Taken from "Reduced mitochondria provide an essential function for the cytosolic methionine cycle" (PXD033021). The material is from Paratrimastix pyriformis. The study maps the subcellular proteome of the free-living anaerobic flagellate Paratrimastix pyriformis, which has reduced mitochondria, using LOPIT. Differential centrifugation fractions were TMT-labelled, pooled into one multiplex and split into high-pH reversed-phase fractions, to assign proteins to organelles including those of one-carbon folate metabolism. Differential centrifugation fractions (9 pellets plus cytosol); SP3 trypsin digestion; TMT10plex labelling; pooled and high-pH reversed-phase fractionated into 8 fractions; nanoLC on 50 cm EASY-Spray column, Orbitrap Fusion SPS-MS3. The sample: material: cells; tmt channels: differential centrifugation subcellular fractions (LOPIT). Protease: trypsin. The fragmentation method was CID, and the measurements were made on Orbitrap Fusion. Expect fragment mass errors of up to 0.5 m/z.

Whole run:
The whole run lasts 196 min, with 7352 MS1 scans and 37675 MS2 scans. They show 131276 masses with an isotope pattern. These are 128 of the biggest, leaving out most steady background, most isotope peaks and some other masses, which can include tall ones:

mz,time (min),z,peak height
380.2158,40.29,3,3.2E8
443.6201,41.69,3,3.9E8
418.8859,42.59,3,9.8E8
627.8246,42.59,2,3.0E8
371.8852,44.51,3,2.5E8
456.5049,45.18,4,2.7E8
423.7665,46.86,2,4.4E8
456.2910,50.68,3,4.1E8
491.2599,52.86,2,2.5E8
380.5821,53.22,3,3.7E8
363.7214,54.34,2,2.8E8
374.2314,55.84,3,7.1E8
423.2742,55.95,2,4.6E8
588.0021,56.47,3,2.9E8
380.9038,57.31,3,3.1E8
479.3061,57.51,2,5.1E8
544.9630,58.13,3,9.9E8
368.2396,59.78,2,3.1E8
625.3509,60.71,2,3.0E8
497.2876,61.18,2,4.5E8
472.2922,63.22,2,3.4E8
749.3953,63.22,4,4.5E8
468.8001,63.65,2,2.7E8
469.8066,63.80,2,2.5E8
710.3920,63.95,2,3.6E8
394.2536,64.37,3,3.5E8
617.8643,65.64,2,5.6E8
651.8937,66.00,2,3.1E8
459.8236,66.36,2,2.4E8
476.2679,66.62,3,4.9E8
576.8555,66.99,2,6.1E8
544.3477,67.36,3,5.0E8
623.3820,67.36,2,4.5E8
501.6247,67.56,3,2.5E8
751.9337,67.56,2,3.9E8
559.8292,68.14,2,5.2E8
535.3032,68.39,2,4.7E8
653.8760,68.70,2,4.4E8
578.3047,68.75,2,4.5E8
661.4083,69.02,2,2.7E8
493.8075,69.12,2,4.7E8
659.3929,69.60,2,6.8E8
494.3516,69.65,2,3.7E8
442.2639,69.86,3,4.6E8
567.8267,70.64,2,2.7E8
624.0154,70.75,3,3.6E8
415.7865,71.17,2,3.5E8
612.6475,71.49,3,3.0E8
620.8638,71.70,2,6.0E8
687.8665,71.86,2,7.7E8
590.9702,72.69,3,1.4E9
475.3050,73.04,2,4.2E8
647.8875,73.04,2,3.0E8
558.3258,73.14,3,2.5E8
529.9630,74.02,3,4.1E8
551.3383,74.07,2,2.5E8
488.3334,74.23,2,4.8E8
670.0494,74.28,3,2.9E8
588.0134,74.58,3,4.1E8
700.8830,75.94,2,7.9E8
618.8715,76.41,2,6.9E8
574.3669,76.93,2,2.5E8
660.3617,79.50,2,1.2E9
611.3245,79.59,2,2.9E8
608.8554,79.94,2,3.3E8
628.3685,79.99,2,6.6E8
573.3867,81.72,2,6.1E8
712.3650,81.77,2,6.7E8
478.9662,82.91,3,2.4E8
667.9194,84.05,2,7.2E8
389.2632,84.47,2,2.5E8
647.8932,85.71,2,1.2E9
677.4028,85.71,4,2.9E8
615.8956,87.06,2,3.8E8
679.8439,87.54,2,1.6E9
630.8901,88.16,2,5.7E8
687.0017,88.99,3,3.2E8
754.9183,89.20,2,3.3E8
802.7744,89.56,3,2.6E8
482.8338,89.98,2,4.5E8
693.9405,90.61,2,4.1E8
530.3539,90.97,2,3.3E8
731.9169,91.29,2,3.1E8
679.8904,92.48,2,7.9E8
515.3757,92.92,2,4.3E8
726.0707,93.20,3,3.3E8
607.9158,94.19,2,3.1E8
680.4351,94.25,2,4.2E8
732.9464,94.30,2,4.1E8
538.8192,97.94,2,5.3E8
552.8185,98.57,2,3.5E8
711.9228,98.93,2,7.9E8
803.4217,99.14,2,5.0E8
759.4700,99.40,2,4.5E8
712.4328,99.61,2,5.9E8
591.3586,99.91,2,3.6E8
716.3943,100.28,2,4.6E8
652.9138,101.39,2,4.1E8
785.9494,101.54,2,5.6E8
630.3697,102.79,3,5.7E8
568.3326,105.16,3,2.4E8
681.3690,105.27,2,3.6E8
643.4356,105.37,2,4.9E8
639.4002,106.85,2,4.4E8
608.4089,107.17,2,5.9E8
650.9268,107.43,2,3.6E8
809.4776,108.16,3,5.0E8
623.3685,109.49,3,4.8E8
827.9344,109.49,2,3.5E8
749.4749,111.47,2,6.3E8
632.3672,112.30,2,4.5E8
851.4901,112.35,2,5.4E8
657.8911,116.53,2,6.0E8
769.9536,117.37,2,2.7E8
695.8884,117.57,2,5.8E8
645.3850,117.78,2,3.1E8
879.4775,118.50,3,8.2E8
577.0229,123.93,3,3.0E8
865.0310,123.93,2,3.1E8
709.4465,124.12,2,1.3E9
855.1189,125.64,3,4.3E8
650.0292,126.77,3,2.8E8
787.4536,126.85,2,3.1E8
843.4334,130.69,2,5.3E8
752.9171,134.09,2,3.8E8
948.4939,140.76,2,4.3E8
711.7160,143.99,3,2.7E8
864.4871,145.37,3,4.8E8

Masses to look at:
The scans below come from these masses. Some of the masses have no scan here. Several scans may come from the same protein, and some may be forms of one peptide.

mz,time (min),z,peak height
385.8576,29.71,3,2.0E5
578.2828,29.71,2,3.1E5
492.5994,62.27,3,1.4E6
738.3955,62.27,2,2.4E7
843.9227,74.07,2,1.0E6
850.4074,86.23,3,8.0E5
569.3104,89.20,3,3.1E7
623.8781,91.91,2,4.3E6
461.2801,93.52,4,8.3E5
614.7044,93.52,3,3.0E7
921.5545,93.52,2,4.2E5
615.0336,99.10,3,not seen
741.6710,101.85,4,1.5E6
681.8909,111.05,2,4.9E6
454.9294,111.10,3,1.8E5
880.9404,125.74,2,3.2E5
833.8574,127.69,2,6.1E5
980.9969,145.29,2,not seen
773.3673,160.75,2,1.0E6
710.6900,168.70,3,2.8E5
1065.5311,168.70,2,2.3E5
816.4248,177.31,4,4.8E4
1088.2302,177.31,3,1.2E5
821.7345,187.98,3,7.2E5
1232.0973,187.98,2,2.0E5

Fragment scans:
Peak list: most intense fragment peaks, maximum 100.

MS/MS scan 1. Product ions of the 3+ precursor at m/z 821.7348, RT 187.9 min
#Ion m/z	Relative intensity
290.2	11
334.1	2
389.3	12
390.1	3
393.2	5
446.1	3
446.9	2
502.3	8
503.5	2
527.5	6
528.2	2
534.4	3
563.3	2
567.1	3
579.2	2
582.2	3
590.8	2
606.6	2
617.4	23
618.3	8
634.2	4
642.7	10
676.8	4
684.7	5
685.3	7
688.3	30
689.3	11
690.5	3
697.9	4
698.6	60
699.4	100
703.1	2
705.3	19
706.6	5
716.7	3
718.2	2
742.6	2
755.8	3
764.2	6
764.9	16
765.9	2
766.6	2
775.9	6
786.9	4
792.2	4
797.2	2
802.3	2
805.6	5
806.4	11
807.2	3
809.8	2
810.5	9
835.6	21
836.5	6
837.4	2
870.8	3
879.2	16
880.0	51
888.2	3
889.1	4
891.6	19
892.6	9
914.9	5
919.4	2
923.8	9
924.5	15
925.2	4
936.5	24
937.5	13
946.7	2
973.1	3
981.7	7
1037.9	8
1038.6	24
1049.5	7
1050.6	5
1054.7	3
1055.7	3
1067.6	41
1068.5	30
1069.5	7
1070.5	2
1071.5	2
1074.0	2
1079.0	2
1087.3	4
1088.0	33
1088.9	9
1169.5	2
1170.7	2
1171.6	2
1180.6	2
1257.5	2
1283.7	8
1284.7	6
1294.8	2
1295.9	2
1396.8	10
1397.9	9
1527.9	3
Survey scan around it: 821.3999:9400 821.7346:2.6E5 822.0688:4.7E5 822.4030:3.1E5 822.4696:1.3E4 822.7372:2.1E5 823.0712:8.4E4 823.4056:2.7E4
Matches:
* (+229.16)-EGFAAWYDNIMTFADIVDR | 99%
Peak assignments:
290.2	y2
389.3	y3
390.1	y3 M+1
502.3	y4
503.5	y4 M+1
534.4	y9²⁺
563.3	b3
617.4	y5
618.3	y5 M+1
642.7	b9²⁺
688.3	y6
689.3	y6 M+1
698.6	b10²⁺
705.3	b5 or y12²⁺
786.9	y13²⁺
835.6	y7
836.5	y7 M+1
880.0	y14²⁺
891.6	b6
892.6	b6 M+1
923.8	b14²⁺
936.5	y8
937.5	y8 M+1
981.7	b15²⁺
1037.9	b16²⁺
1054.7	b7
1067.6	y9
1068.5	y9 M+1
1088.0	b17²⁺
1169.5	b8
1170.7	b8 M+1
1180.6	y10
1283.7	b9
1284.7	b9 M+1
1294.8	y11
1396.8	b10
1397.9	b10 M+1
1527.9	b11

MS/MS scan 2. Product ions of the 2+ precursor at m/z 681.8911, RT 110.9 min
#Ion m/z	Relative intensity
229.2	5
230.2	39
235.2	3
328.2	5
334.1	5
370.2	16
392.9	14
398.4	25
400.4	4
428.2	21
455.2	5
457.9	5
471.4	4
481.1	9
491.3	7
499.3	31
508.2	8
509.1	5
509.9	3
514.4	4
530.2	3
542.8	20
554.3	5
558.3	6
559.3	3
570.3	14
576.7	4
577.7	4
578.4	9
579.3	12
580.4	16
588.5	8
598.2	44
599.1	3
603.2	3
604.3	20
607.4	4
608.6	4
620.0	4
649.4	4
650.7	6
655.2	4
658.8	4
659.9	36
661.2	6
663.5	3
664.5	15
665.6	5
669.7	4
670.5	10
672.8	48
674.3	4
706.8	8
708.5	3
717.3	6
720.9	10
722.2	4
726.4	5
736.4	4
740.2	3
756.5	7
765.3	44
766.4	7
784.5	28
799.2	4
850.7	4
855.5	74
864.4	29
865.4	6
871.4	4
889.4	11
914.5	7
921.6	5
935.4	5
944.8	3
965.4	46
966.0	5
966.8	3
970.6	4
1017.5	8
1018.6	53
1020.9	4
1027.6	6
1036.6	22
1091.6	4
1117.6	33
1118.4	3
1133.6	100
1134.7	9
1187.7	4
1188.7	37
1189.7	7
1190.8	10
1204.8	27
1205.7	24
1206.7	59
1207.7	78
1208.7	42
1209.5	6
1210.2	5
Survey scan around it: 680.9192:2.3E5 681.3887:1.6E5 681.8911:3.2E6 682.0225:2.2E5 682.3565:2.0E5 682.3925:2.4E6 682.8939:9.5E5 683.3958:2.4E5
Matches:
* (+229.16)-PATVWAYVAR | 99%
Peak assignments:
229.2	y2-NH3
328.2	y3-NH3
370.2	a2
398.4	b2
471.4	a3
491.3	y4-NH3
499.3	b3
508.2	y4
570.3	a4
579.3	y5
580.4	b4-H2O
598.2	b4
599.1	b4 M+1
672.8	prec-H2O²⁺
765.3	y6
784.5	b5
855.5	b6
864.4	y7
865.4	y7 M+1
965.4	y8
1018.6	b7
1036.6	y9
1117.6	b8
1188.7	b9
1189.7	b9 M+1

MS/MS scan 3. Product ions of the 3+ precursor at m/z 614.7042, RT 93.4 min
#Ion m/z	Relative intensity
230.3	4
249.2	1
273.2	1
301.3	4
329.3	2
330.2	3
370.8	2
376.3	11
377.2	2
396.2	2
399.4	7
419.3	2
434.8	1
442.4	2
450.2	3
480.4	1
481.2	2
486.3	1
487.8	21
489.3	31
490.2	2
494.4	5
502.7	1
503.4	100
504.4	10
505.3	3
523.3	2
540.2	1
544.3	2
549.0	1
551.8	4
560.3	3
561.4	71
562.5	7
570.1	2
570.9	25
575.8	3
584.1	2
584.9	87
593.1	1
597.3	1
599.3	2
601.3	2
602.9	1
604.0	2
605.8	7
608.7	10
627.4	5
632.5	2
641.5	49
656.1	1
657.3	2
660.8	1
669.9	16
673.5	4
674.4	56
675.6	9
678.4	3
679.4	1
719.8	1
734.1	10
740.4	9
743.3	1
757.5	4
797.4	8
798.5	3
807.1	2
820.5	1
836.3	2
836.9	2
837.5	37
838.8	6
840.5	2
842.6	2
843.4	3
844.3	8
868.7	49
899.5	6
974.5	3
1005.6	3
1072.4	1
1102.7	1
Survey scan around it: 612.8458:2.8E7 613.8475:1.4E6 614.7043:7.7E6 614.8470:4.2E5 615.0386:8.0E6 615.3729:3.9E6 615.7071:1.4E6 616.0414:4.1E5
Matches:
* (+229.16)-VLQAVGAHYLGQK(+229.16) | 99%
Peak assignments:
301.3	a1
329.3	b1
376.3	y1
377.2	y1 M+1
399.4	b6²⁺
442.4	b2
487.8	y6²⁺
503.4	b8²⁺
544.3	y3-NH3
551.8	y8²⁺
561.4	y3
562.5	y3 M+1
584.9	b9²⁺
601.3	y9²⁺
608.7	prec-H2O³⁺
641.5	b4 or b10²⁺
669.9	b11²⁺
674.4	y4
675.6	y4 M+1
734.1	b12²⁺
740.4	b5
757.5	y12²⁺
797.4	b6
798.5	b6 M+1
837.5	y5
868.7	b7
974.5	y6
1005.6	b8

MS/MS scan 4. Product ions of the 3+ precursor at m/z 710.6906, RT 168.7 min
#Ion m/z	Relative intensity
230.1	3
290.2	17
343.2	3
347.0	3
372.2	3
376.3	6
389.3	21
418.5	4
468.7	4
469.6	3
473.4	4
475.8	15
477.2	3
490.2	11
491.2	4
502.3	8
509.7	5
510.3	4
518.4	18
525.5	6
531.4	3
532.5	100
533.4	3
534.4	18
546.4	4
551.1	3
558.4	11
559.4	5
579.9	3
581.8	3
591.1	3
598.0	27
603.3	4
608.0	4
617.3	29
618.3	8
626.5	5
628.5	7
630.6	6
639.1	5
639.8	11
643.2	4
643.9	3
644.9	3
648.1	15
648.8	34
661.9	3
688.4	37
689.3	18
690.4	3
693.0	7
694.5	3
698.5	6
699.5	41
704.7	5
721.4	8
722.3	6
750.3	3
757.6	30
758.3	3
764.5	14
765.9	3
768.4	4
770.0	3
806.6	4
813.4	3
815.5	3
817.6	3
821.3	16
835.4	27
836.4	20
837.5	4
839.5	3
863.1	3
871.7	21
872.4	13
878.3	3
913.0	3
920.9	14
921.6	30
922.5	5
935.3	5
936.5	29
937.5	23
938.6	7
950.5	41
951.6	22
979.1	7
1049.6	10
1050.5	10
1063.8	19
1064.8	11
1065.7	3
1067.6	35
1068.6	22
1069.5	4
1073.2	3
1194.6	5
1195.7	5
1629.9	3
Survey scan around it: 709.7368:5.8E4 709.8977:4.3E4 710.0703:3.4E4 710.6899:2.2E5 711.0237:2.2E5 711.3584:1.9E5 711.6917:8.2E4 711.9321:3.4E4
Against scan 1, the neutral mass is about 333.13 Da lighter. Shared peaks include that scan's y3, y4, y5, y6, y7, y8, y9 and y9²⁺. Shifted by that mass, divided by the ion's charge: scan 1's b6 to 558.4 (b3 here), b7 to 721.4 (b4 here), b9 to 950.5 (b6 here), b9²⁺ to 475.8 (b6²⁺ here), b10²⁺ to 532.5 (b7²⁺ here).
Matches:
* (+229.16)-AAWYDNIMTFADIVDR | 99%
Peak assignments:
290.2	y2
389.3	y3
468.7	y8²⁺
475.8	b6²⁺
502.3	y4
532.5	b7²⁺
534.4	y9²⁺
558.4	b3
559.4	b3 M+1
598.0	b8²⁺
617.3	y5
618.3	y5 M+1
648.1	y11²⁺
648.8	b9²⁺
688.4	y6
689.3	y6 M+1
721.4	b4
757.6	b11²⁺
835.4	y7
871.7	b13²⁺
920.9	b14²⁺
936.5	y8
950.5	b6
951.6	b6 M+1
1049.6	y9-H2O
1050.5	y9-NH3
1067.6	y9
1068.6	y9 M+1
1194.6	b8
1195.7	b8 M+1

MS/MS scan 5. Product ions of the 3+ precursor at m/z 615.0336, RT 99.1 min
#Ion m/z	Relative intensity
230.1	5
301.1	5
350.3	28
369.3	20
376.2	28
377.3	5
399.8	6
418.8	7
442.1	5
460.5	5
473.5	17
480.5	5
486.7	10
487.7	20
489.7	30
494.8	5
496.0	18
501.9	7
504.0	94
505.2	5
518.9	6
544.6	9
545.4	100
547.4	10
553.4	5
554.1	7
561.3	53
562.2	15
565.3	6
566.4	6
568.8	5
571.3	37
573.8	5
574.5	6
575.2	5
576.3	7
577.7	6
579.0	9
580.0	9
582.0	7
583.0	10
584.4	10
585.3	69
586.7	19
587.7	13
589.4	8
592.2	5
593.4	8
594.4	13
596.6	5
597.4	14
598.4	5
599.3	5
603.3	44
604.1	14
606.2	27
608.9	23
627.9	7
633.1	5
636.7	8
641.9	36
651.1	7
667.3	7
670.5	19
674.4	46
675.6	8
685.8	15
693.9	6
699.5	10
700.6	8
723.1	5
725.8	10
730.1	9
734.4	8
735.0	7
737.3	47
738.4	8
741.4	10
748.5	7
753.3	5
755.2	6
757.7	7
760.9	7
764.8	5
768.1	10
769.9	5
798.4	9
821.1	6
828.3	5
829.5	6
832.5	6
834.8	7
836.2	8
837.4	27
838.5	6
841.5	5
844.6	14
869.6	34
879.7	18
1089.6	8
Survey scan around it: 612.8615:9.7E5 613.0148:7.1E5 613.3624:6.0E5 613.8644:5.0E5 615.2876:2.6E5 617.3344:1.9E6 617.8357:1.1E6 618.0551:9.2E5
Against scan 3, the neutral mass is about 0.99 Da heavier. The peaks in common include that scan's b9²⁺, b12²⁺, y1, y3, y4, y5 and y6²⁺.
Matches:
* (+229.16)-VLQ(+0.98)AVGAHYLGQK(+229.16) | 95%
Peak assignments:
376.2	y1
377.3	y1 M+1
487.7	y6²⁺
504.0	b8²⁺
561.3	y3
562.2	y3 M+1
571.3	b3
585.3	b9²⁺
636.7	y10²⁺
641.9	b10²⁺
670.5	b11²⁺
674.4	y4
675.6	y4 M+1
734.4	b12²⁺
741.4	b5
798.4	b6
837.4	y5
838.5	y5 M+1
869.6	b7

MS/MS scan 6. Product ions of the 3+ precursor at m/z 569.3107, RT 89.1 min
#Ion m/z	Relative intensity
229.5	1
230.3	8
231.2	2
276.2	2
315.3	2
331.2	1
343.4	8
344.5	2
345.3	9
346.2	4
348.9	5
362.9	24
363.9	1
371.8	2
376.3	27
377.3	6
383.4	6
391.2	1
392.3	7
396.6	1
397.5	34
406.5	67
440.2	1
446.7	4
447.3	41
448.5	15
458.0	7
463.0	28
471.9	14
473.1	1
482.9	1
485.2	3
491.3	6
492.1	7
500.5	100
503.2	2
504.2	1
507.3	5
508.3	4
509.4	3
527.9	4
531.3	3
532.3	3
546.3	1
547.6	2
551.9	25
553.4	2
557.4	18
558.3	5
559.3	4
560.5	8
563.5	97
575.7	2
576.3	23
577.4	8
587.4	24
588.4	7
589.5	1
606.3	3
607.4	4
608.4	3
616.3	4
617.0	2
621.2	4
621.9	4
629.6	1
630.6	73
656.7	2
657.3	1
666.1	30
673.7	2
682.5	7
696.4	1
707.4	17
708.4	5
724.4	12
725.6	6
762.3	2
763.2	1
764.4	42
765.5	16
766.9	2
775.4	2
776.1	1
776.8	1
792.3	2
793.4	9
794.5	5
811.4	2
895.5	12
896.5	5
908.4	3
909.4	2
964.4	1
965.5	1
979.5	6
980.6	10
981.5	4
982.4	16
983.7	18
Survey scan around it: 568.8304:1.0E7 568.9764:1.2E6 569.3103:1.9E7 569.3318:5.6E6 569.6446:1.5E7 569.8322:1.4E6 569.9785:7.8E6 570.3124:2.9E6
Matches:
* (+229.16)-IPFHSMGMEAK(+229.16) | 99%
Peak assignments:
315.3	a1
343.4	b1
362.9	b4²⁺
376.3	y1
377.3	y1 M+1
397.5	b5-H2O²⁺
406.5	b5²⁺
447.3	y2
448.5	y2 M+1
463.0	b6-H2O²⁺
471.9	b6²⁺
500.5	b7²⁺
560.5	y8²⁺
563.5	prec-H2O³⁺
576.3	y3
577.4	y3 M+1
587.4	b3
588.4	b3 M+1
630.6	b9²⁺
666.1	b10²⁺
707.4	y4
708.4	y4 M+1
724.4	b4
725.6	b4 M+1
764.4	y5
765.5	y5 M+1
793.4	b5-H2O
794.5	b5-H2O M+1
895.5	y6
896.5	y6 M+1
982.4	y7

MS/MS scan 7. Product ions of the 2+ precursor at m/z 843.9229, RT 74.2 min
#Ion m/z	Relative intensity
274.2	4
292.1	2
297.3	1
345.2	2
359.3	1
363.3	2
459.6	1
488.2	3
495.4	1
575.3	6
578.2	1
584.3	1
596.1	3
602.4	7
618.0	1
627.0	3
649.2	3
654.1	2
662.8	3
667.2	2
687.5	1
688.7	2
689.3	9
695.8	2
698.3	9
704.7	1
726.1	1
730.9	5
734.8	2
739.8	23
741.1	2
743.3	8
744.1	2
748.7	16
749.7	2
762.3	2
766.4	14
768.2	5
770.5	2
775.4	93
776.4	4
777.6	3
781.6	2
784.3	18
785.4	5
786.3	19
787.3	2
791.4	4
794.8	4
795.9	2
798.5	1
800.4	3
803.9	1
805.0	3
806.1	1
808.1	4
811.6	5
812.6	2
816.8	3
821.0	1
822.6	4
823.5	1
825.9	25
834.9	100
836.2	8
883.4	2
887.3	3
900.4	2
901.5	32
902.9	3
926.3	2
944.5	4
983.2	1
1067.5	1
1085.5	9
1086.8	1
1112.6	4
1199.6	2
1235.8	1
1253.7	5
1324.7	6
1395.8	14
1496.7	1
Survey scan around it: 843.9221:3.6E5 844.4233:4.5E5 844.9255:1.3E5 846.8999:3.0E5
Matches:
* (+229.16)-EESPAGTPSPAAATAT | 99%
Peak assignments:
274.2	y3-H2O
363.3	y4
488.2	b2
575.3	b3
602.4	y7
689.3	y8
743.3	b5
744.1	b5 M+1
786.3	y9
787.3	y9 M+1
800.4	b6
834.9	prec-H2O²⁺
887.3	y10
901.5	b7
944.5	y11
1085.5	b9
1112.6	y13
1253.7	b11
1324.7	b12
1395.8	b13

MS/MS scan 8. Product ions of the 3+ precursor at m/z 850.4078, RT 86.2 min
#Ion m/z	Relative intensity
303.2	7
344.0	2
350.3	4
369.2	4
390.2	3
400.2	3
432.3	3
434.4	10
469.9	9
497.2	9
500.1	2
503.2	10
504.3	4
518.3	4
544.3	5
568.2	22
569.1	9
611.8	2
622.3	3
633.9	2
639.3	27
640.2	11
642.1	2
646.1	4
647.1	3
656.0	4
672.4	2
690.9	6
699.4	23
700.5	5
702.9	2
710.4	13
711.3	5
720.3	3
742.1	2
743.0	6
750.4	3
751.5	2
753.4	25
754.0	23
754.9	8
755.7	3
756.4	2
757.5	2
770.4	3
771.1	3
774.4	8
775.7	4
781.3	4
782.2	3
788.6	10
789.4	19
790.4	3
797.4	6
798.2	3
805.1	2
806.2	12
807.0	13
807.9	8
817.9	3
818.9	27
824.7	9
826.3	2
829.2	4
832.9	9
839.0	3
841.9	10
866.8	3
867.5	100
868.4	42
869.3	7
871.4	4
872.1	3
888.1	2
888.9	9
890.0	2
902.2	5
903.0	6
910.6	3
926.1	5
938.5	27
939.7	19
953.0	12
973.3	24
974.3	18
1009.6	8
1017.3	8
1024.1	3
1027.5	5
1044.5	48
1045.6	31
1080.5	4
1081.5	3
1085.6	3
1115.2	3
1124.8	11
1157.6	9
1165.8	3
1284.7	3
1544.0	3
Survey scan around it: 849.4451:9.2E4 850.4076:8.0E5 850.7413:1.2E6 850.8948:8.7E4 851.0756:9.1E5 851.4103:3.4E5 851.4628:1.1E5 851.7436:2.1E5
Matches:
* (+42.01)-MESQQQQAAPAAEQAAPAPVAEQR | 99%
Peak assignments:
390.2	b3
432.3	y3
434.4	y8²⁺
469.9	y9²⁺
500.1	b4-H2O
503.2	y4
504.3	y4 M+1
518.3	b4
699.4	y6
700.5	y6 M+1
753.4	y15²⁺ or y7-NH3
756.4	b6-H2O
770.4	y7
774.4	b6
789.4	y16²⁺
806.2	b15²⁺
824.7	y17²⁺
832.9	b16-H2O²⁺
841.9	b16²⁺
867.5	y8
868.4	y8 M+1
888.9	y18²⁺
926.1	b18²⁺
938.5	y9
939.7	y9 M+1
973.3	b8
974.3	b8 M+1
1009.6	y10
1044.5	b9
1045.6	b9 M+1
1080.5	y21²⁺

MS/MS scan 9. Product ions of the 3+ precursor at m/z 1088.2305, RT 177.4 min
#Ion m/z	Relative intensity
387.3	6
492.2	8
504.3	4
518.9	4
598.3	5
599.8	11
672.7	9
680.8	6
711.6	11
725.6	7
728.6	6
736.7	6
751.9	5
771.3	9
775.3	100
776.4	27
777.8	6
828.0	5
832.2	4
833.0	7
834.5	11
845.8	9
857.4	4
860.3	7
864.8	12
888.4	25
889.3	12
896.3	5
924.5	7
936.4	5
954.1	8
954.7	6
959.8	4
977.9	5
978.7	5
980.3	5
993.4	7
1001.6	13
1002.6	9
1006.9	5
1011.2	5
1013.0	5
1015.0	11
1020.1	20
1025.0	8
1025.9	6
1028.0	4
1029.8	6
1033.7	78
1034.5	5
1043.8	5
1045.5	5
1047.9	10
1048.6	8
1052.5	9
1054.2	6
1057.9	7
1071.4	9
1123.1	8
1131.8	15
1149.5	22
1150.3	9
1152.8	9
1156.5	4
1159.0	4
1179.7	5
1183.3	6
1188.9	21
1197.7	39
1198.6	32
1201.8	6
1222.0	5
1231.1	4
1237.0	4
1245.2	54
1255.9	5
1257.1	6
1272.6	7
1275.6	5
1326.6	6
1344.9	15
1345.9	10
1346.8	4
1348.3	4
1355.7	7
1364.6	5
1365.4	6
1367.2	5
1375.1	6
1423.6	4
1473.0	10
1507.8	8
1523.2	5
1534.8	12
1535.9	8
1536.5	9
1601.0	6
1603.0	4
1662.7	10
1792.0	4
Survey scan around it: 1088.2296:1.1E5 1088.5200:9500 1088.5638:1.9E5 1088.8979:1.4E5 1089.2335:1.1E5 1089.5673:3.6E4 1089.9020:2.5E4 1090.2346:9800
Matches:
* (+229.16)-FAEQEWESQGIQGAQFPVLIPADFLGR | 99%
Peak assignments:
492.2	y4
599.8	y11²⁺
711.6	b10²⁺
775.3	y7
776.4	y7 M+1
834.5	b5
864.8	y16²⁺
888.4	y8
889.3	y8 M+1
1001.6	y9
1002.6	y9 M+1
1033.7	b16²⁺
1048.6	y20-H2O²⁺
1131.8	b18²⁺
1149.5	b7
1197.7	y11
1198.6	y11 M+1
1344.9	y12
1345.9	y12 M+1
1364.6	b9
1473.0	y13
1534.8	b11
1601.0	y15
1662.7	b12

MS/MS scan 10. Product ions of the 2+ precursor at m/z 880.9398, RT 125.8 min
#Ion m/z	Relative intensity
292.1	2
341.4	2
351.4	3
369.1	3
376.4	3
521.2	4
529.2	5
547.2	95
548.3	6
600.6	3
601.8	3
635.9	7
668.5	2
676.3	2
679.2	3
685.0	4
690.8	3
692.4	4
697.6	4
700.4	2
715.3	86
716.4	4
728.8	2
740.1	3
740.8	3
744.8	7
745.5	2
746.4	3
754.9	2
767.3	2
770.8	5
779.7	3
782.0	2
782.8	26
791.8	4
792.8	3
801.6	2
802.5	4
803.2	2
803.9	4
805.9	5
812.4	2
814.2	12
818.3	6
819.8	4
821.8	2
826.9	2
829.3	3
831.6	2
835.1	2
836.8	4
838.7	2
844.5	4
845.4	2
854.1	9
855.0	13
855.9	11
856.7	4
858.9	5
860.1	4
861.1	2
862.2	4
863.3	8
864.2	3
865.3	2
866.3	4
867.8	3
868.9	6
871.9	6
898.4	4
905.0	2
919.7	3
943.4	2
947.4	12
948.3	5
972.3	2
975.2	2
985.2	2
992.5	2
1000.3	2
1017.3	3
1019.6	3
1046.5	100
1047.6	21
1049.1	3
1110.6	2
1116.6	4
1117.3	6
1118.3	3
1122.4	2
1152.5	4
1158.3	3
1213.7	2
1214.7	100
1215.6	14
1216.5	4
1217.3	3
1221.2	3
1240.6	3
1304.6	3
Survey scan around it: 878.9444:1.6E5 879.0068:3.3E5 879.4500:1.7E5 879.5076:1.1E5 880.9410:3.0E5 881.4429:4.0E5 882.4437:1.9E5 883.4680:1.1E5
Matches:
* (+229.16)-GFSPAEEVPAPGTLC(+57.02) | 75%
Peak assignments:
292.1	y2
521.2	b3
529.2	y5-H2O
547.2	y5
548.3	y5 M+1
715.3	y7
716.4	y7 M+1
814.2	y8
818.3	b6
943.4	y9
947.4	b7
948.3	b7 M+1
1046.5	b8
1047.6	b8 M+1
1214.7	b10
1215.6	b10 M+1
1240.6	y12

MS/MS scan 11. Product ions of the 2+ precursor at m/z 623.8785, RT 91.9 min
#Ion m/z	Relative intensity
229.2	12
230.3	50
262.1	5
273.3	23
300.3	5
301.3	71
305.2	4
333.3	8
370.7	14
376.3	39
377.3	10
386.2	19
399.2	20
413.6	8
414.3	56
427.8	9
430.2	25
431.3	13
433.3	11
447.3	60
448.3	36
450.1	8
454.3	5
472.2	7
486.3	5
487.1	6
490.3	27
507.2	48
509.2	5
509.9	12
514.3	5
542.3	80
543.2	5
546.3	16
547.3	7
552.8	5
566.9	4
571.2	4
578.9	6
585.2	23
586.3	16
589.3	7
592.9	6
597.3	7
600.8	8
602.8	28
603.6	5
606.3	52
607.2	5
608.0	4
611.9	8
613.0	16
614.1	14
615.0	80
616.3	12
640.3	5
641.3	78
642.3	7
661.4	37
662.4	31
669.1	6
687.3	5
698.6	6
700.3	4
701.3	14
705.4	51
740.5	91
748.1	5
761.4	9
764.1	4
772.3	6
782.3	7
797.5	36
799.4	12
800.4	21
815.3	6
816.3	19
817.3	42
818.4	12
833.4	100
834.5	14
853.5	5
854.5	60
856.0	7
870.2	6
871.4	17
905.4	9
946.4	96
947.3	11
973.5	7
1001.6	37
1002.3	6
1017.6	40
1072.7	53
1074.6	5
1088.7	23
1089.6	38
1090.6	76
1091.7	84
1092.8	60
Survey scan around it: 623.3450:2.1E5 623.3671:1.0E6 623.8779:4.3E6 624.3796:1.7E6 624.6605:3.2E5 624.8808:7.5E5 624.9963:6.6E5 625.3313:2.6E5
Matches:
* (+229.16)-AIQVVGGFAR | 99%
Peak assignments:
229.2	y2-NH3
273.3	a1
301.3	b1
386.2	a2
414.3	b2
433.3	y4-NH3
450.1	y4
507.2	y5
514.3	a3
542.3	b3
543.2	b3 M+1
589.3	y6-NH3
606.3	y6
607.2	y6 M+1
615.0	prec-H2O²⁺
641.3	b4
642.3	b4 M+1
705.4	y7
740.5	b5
797.5	b6
833.4	y8
834.5	y8 M+1
854.5	b7
946.4	y9
947.3	y9 M+1
973.5	a8
1001.6	b8
1072.7	b9

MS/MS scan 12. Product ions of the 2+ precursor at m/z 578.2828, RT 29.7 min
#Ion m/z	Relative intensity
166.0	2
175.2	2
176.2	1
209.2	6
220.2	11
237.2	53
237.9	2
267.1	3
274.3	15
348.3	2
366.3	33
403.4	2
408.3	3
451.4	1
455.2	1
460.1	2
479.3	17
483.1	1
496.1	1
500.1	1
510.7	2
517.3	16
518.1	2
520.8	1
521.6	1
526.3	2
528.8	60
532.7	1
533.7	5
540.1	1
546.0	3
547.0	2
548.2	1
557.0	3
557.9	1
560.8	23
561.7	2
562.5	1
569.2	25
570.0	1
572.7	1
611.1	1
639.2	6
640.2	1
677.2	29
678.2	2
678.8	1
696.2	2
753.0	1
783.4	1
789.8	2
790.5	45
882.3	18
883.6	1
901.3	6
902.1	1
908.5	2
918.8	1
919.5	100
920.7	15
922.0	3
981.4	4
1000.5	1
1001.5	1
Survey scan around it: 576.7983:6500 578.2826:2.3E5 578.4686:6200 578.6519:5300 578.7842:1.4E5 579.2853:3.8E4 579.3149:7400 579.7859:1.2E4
Matches:
* VHELC(+57.02)GGEVR | 99%
Peak assignments:
175.2	y1
209.2	a2
237.2	b2
274.3	y2
348.3	b3-H2O
366.3	b3
403.4	y3
479.3	b4
517.3	y5
518.1	y5 M+1
528.8	y9²⁺
569.2	prec-H2O²⁺
639.2	b5
640.2	b5 M+1
677.2	y6
678.2	y6 M+1
696.2	b6
790.5	y7
882.3	b8
901.3	y8-H2O
919.5	y8
981.4	b9

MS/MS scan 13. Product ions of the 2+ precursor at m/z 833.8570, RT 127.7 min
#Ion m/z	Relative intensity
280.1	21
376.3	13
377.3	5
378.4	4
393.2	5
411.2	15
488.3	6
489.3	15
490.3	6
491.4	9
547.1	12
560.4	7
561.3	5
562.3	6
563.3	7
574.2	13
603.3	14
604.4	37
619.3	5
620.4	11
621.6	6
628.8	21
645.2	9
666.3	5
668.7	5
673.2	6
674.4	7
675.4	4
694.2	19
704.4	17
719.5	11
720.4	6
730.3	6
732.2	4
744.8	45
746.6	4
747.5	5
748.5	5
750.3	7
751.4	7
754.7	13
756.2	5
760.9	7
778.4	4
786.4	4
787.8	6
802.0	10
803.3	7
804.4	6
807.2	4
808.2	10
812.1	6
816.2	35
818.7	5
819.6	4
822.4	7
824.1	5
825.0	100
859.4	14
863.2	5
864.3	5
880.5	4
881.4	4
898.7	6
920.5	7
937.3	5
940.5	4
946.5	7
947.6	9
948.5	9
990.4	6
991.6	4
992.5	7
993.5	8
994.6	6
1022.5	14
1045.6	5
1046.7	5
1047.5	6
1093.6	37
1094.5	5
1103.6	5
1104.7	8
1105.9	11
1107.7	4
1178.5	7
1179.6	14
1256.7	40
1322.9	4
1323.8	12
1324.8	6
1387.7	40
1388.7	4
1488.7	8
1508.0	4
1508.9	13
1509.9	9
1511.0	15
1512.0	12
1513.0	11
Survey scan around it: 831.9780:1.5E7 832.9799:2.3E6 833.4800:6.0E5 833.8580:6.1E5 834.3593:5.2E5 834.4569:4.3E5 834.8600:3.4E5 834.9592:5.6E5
Matches:
* (+229.16)-ENAWEYAYMTC(+57.02) | 99%
Peak assignments:
280.1	y2
393.2	y3-H2O
411.2	y3
574.2	y4
645.2	y5
730.3	b4
808.2	y6
825.0	prec-H2O²⁺
859.4	b5
937.3	y7
1022.5	b6
1093.6	b7
1094.5	b7 M+1
1256.7	b8
1387.7	b9
1388.7	b9 M+1
1488.7	b10

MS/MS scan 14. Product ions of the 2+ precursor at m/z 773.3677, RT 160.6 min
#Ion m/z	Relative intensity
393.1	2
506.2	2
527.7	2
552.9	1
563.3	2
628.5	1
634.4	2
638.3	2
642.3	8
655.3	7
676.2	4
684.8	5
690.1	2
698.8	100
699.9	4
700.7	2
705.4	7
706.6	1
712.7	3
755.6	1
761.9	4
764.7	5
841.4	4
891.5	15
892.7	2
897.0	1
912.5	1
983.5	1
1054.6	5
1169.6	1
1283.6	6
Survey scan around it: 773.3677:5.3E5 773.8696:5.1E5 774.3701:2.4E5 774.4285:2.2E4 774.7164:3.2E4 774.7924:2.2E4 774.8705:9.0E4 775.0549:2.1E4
Compared with scan 1, the neutral mass is about 917.46 Da lighter. Recurring here: that scan's b3, b6, b7 and b9.
Matches:
* (+229.16)-EGFAAWYDNIM | 99%
Peak assignments:
563.3	b3
634.4	b4
655.3	y5
705.4	b5
841.4	y6
891.5	b6
1054.6	b7
1283.6	b9

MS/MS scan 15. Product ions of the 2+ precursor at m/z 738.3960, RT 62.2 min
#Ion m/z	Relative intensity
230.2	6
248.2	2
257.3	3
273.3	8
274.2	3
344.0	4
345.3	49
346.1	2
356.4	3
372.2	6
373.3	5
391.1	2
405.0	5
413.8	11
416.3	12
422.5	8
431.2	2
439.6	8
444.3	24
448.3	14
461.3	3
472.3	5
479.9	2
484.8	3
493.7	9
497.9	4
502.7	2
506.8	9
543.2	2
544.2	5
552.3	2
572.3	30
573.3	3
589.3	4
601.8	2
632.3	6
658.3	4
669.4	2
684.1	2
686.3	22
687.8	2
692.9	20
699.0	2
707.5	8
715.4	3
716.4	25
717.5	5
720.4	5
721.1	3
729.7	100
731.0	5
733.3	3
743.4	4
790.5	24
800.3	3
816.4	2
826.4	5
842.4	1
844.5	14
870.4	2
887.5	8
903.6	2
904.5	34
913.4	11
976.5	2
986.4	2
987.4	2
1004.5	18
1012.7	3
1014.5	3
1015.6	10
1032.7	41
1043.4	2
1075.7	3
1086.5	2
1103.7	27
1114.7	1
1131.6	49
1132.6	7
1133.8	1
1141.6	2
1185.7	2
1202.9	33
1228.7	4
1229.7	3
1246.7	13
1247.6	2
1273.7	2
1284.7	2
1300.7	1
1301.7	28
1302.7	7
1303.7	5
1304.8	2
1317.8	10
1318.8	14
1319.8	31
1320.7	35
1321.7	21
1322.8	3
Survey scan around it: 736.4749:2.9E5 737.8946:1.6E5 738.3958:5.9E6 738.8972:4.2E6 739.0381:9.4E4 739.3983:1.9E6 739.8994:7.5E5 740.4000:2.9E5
Matches:
* (+229.16)-DVQNGTC(+57.02)VVVR | 99%
Peak assignments:
257.3	y2-NH3
274.2	y2
345.3	b1
356.4	y3-NH3
416.3	a2
444.3	b2
472.3	y4
572.3	b3
573.3	b3 M+1
632.3	y5
669.4	b4-NH3
686.3	b4
716.4	y6-NH3
717.5	y6-NH3 M+1
729.7	prec-H2O²⁺
743.4	b5
790.5	y7
844.5	b6
887.5	y8-NH3
904.5	y8
1004.5	b7
1015.6	y9-NH3
1032.7	y9
1103.7	b8
1131.6	y10
1132.6	y10 M+1
1185.7	b9-NH3
1202.9	b9
1284.7	b10-NH3
1301.7	b10
1302.7	b10 M+1

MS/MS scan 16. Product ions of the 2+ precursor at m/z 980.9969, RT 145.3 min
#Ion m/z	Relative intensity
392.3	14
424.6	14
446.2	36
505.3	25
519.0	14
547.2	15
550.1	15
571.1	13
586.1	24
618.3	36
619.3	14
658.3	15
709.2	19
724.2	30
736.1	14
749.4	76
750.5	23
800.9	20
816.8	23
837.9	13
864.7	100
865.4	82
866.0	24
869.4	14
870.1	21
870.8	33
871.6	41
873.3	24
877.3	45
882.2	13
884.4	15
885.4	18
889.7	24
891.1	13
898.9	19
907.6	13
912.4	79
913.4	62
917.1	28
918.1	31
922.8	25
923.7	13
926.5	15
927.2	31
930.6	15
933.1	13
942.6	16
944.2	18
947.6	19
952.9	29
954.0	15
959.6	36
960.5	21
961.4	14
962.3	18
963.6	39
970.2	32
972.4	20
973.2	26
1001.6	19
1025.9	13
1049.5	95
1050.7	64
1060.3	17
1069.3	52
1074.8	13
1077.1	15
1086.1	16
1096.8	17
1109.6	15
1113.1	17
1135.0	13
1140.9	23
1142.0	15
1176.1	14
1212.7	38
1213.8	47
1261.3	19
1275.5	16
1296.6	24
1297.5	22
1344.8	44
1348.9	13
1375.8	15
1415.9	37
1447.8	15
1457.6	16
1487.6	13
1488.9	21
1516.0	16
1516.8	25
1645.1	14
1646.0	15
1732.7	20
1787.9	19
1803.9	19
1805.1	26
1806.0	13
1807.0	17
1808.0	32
Matches:
* (+229.16)-SETAMYPMYALWIR | 99%
Peak assignments:
446.2	b2
547.2	b3
618.3	b4
619.3	b4 M+1
658.3	y5
749.4	b5
750.5	b5 M+1
884.4	a6
912.4	b6
1049.5	y8
1050.7	y8 M+1
1212.7	y9
1487.6	b11

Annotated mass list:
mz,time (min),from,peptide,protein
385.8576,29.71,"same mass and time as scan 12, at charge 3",VHELC(+57.02)GGEVR,proline--tRNA ligase (A0ABQ8UBN1)
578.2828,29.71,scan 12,VHELC(+57.02)GGEVR,proline--tRNA ligase (A0ABQ8UBN1)
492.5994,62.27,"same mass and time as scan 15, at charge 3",(+229.16)-DVQNGTC(+57.02)VVVR,proline--tRNA ligase (A0ABQ8UBN1)
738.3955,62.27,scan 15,(+229.16)-DVQNGTC(+57.02)VVVR,proline--tRNA ligase (A0ABQ8UBN1)
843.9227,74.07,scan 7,(+229.16)-EESPAGTPSPAAATAT,proline--tRNA ligase (A0ABQ8UBN1)
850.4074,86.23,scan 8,(+42.01)-MESQQQQAAPAAEQAAPAPVAEQR,proline--tRNA ligase (A0ABQ8UBN1)
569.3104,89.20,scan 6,(+229.16)-IPFHSMGMEAK(+229.16),proline--tRNA ligase (A0ABQ8UBN1)
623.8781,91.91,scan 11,(+229.16)-AIQVVGGFAR,proline--tRNA ligase (A0ABQ8UBN1)
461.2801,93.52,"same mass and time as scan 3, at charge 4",(+229.16)-VLQAVGAHYLGQK(+229.16),proline--tRNA ligase (A0ABQ8UBN1)
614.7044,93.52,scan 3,(+229.16)-VLQAVGAHYLGQK(+229.16),proline--tRNA ligase (A0ABQ8UBN1)
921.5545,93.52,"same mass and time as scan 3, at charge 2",(+229.16)-VLQAVGAHYLGQK(+229.16),proline--tRNA ligase (A0ABQ8UBN1)
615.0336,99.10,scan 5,(+229.16)-VLQ(+0.98)AVGAHYLGQK(+229.16),proline--tRNA ligase (A0ABQ8UBN1)
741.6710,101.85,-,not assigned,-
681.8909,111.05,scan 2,(+229.16)-PATVWAYVAR,proline--tRNA ligase (A0ABQ8UBN1)
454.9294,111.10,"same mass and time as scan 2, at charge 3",(+229.16)-PATVWAYVAR,proline--tRNA ligase (A0ABQ8UBN1)
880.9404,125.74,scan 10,(+229.16)-GFSPAEEVPAPGTLC(+57.02) (uncertain),"proline--tRNA ligase (A0ABQ8UBN1), if the peptide is right"
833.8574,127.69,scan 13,(+229.16)-ENAWEYAYMTC(+57.02),proline--tRNA ligase (A0ABQ8UBN1)
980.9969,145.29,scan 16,(+229.16)-SETAMYPMYALWIR,proline--tRNA ligase (A0ABQ8UBN1)
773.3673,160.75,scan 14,(+229.16)-EGFAAWYDNIM,proline--tRNA ligase (A0ABQ8UBN1)
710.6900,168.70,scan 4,(+229.16)-AAWYDNIMTFADIVDR,proline--tRNA ligase (A0ABQ8UBN1)
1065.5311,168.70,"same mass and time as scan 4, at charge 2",(+229.16)-AAWYDNIMTFADIVDR,proline--tRNA ligase (A0ABQ8UBN1)
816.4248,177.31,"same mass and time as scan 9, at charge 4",(+229.16)-FAEQEWESQGIQGAQFPVLIPADFLGR,proline--tRNA ligase (A0ABQ8UBN1)
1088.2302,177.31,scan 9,(+229.16)-FAEQEWESQGIQGAQFPVLIPADFLGR,proline--tRNA ligase (A0ABQ8UBN1)
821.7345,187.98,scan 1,(+229.16)-EGFAAWYDNIMTFADIVDR,proline--tRNA ligase (A0ABQ8UBN1)
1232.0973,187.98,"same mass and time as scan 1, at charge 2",(+229.16)-EGFAAWYDNIMTFADIVDR,proline--tRNA ligase (A0ABQ8UBN1)

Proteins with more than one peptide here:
- Scans 1, 2, 3, 4, 5, 6, 7, 8, 9, 11, 12, 13, 14, 15 and 16: 14 peptides of proline--tRNA ligase (PAPYR_8004, A0ABQ8UBN1). These scans cover residues 1-24, 66-81, 95-113, 137-163, 196-209, 308-320, 333-343, 440-450, 503-523, 529-538 and 559-568 of its 570 residues. Scan 10 may belong here too.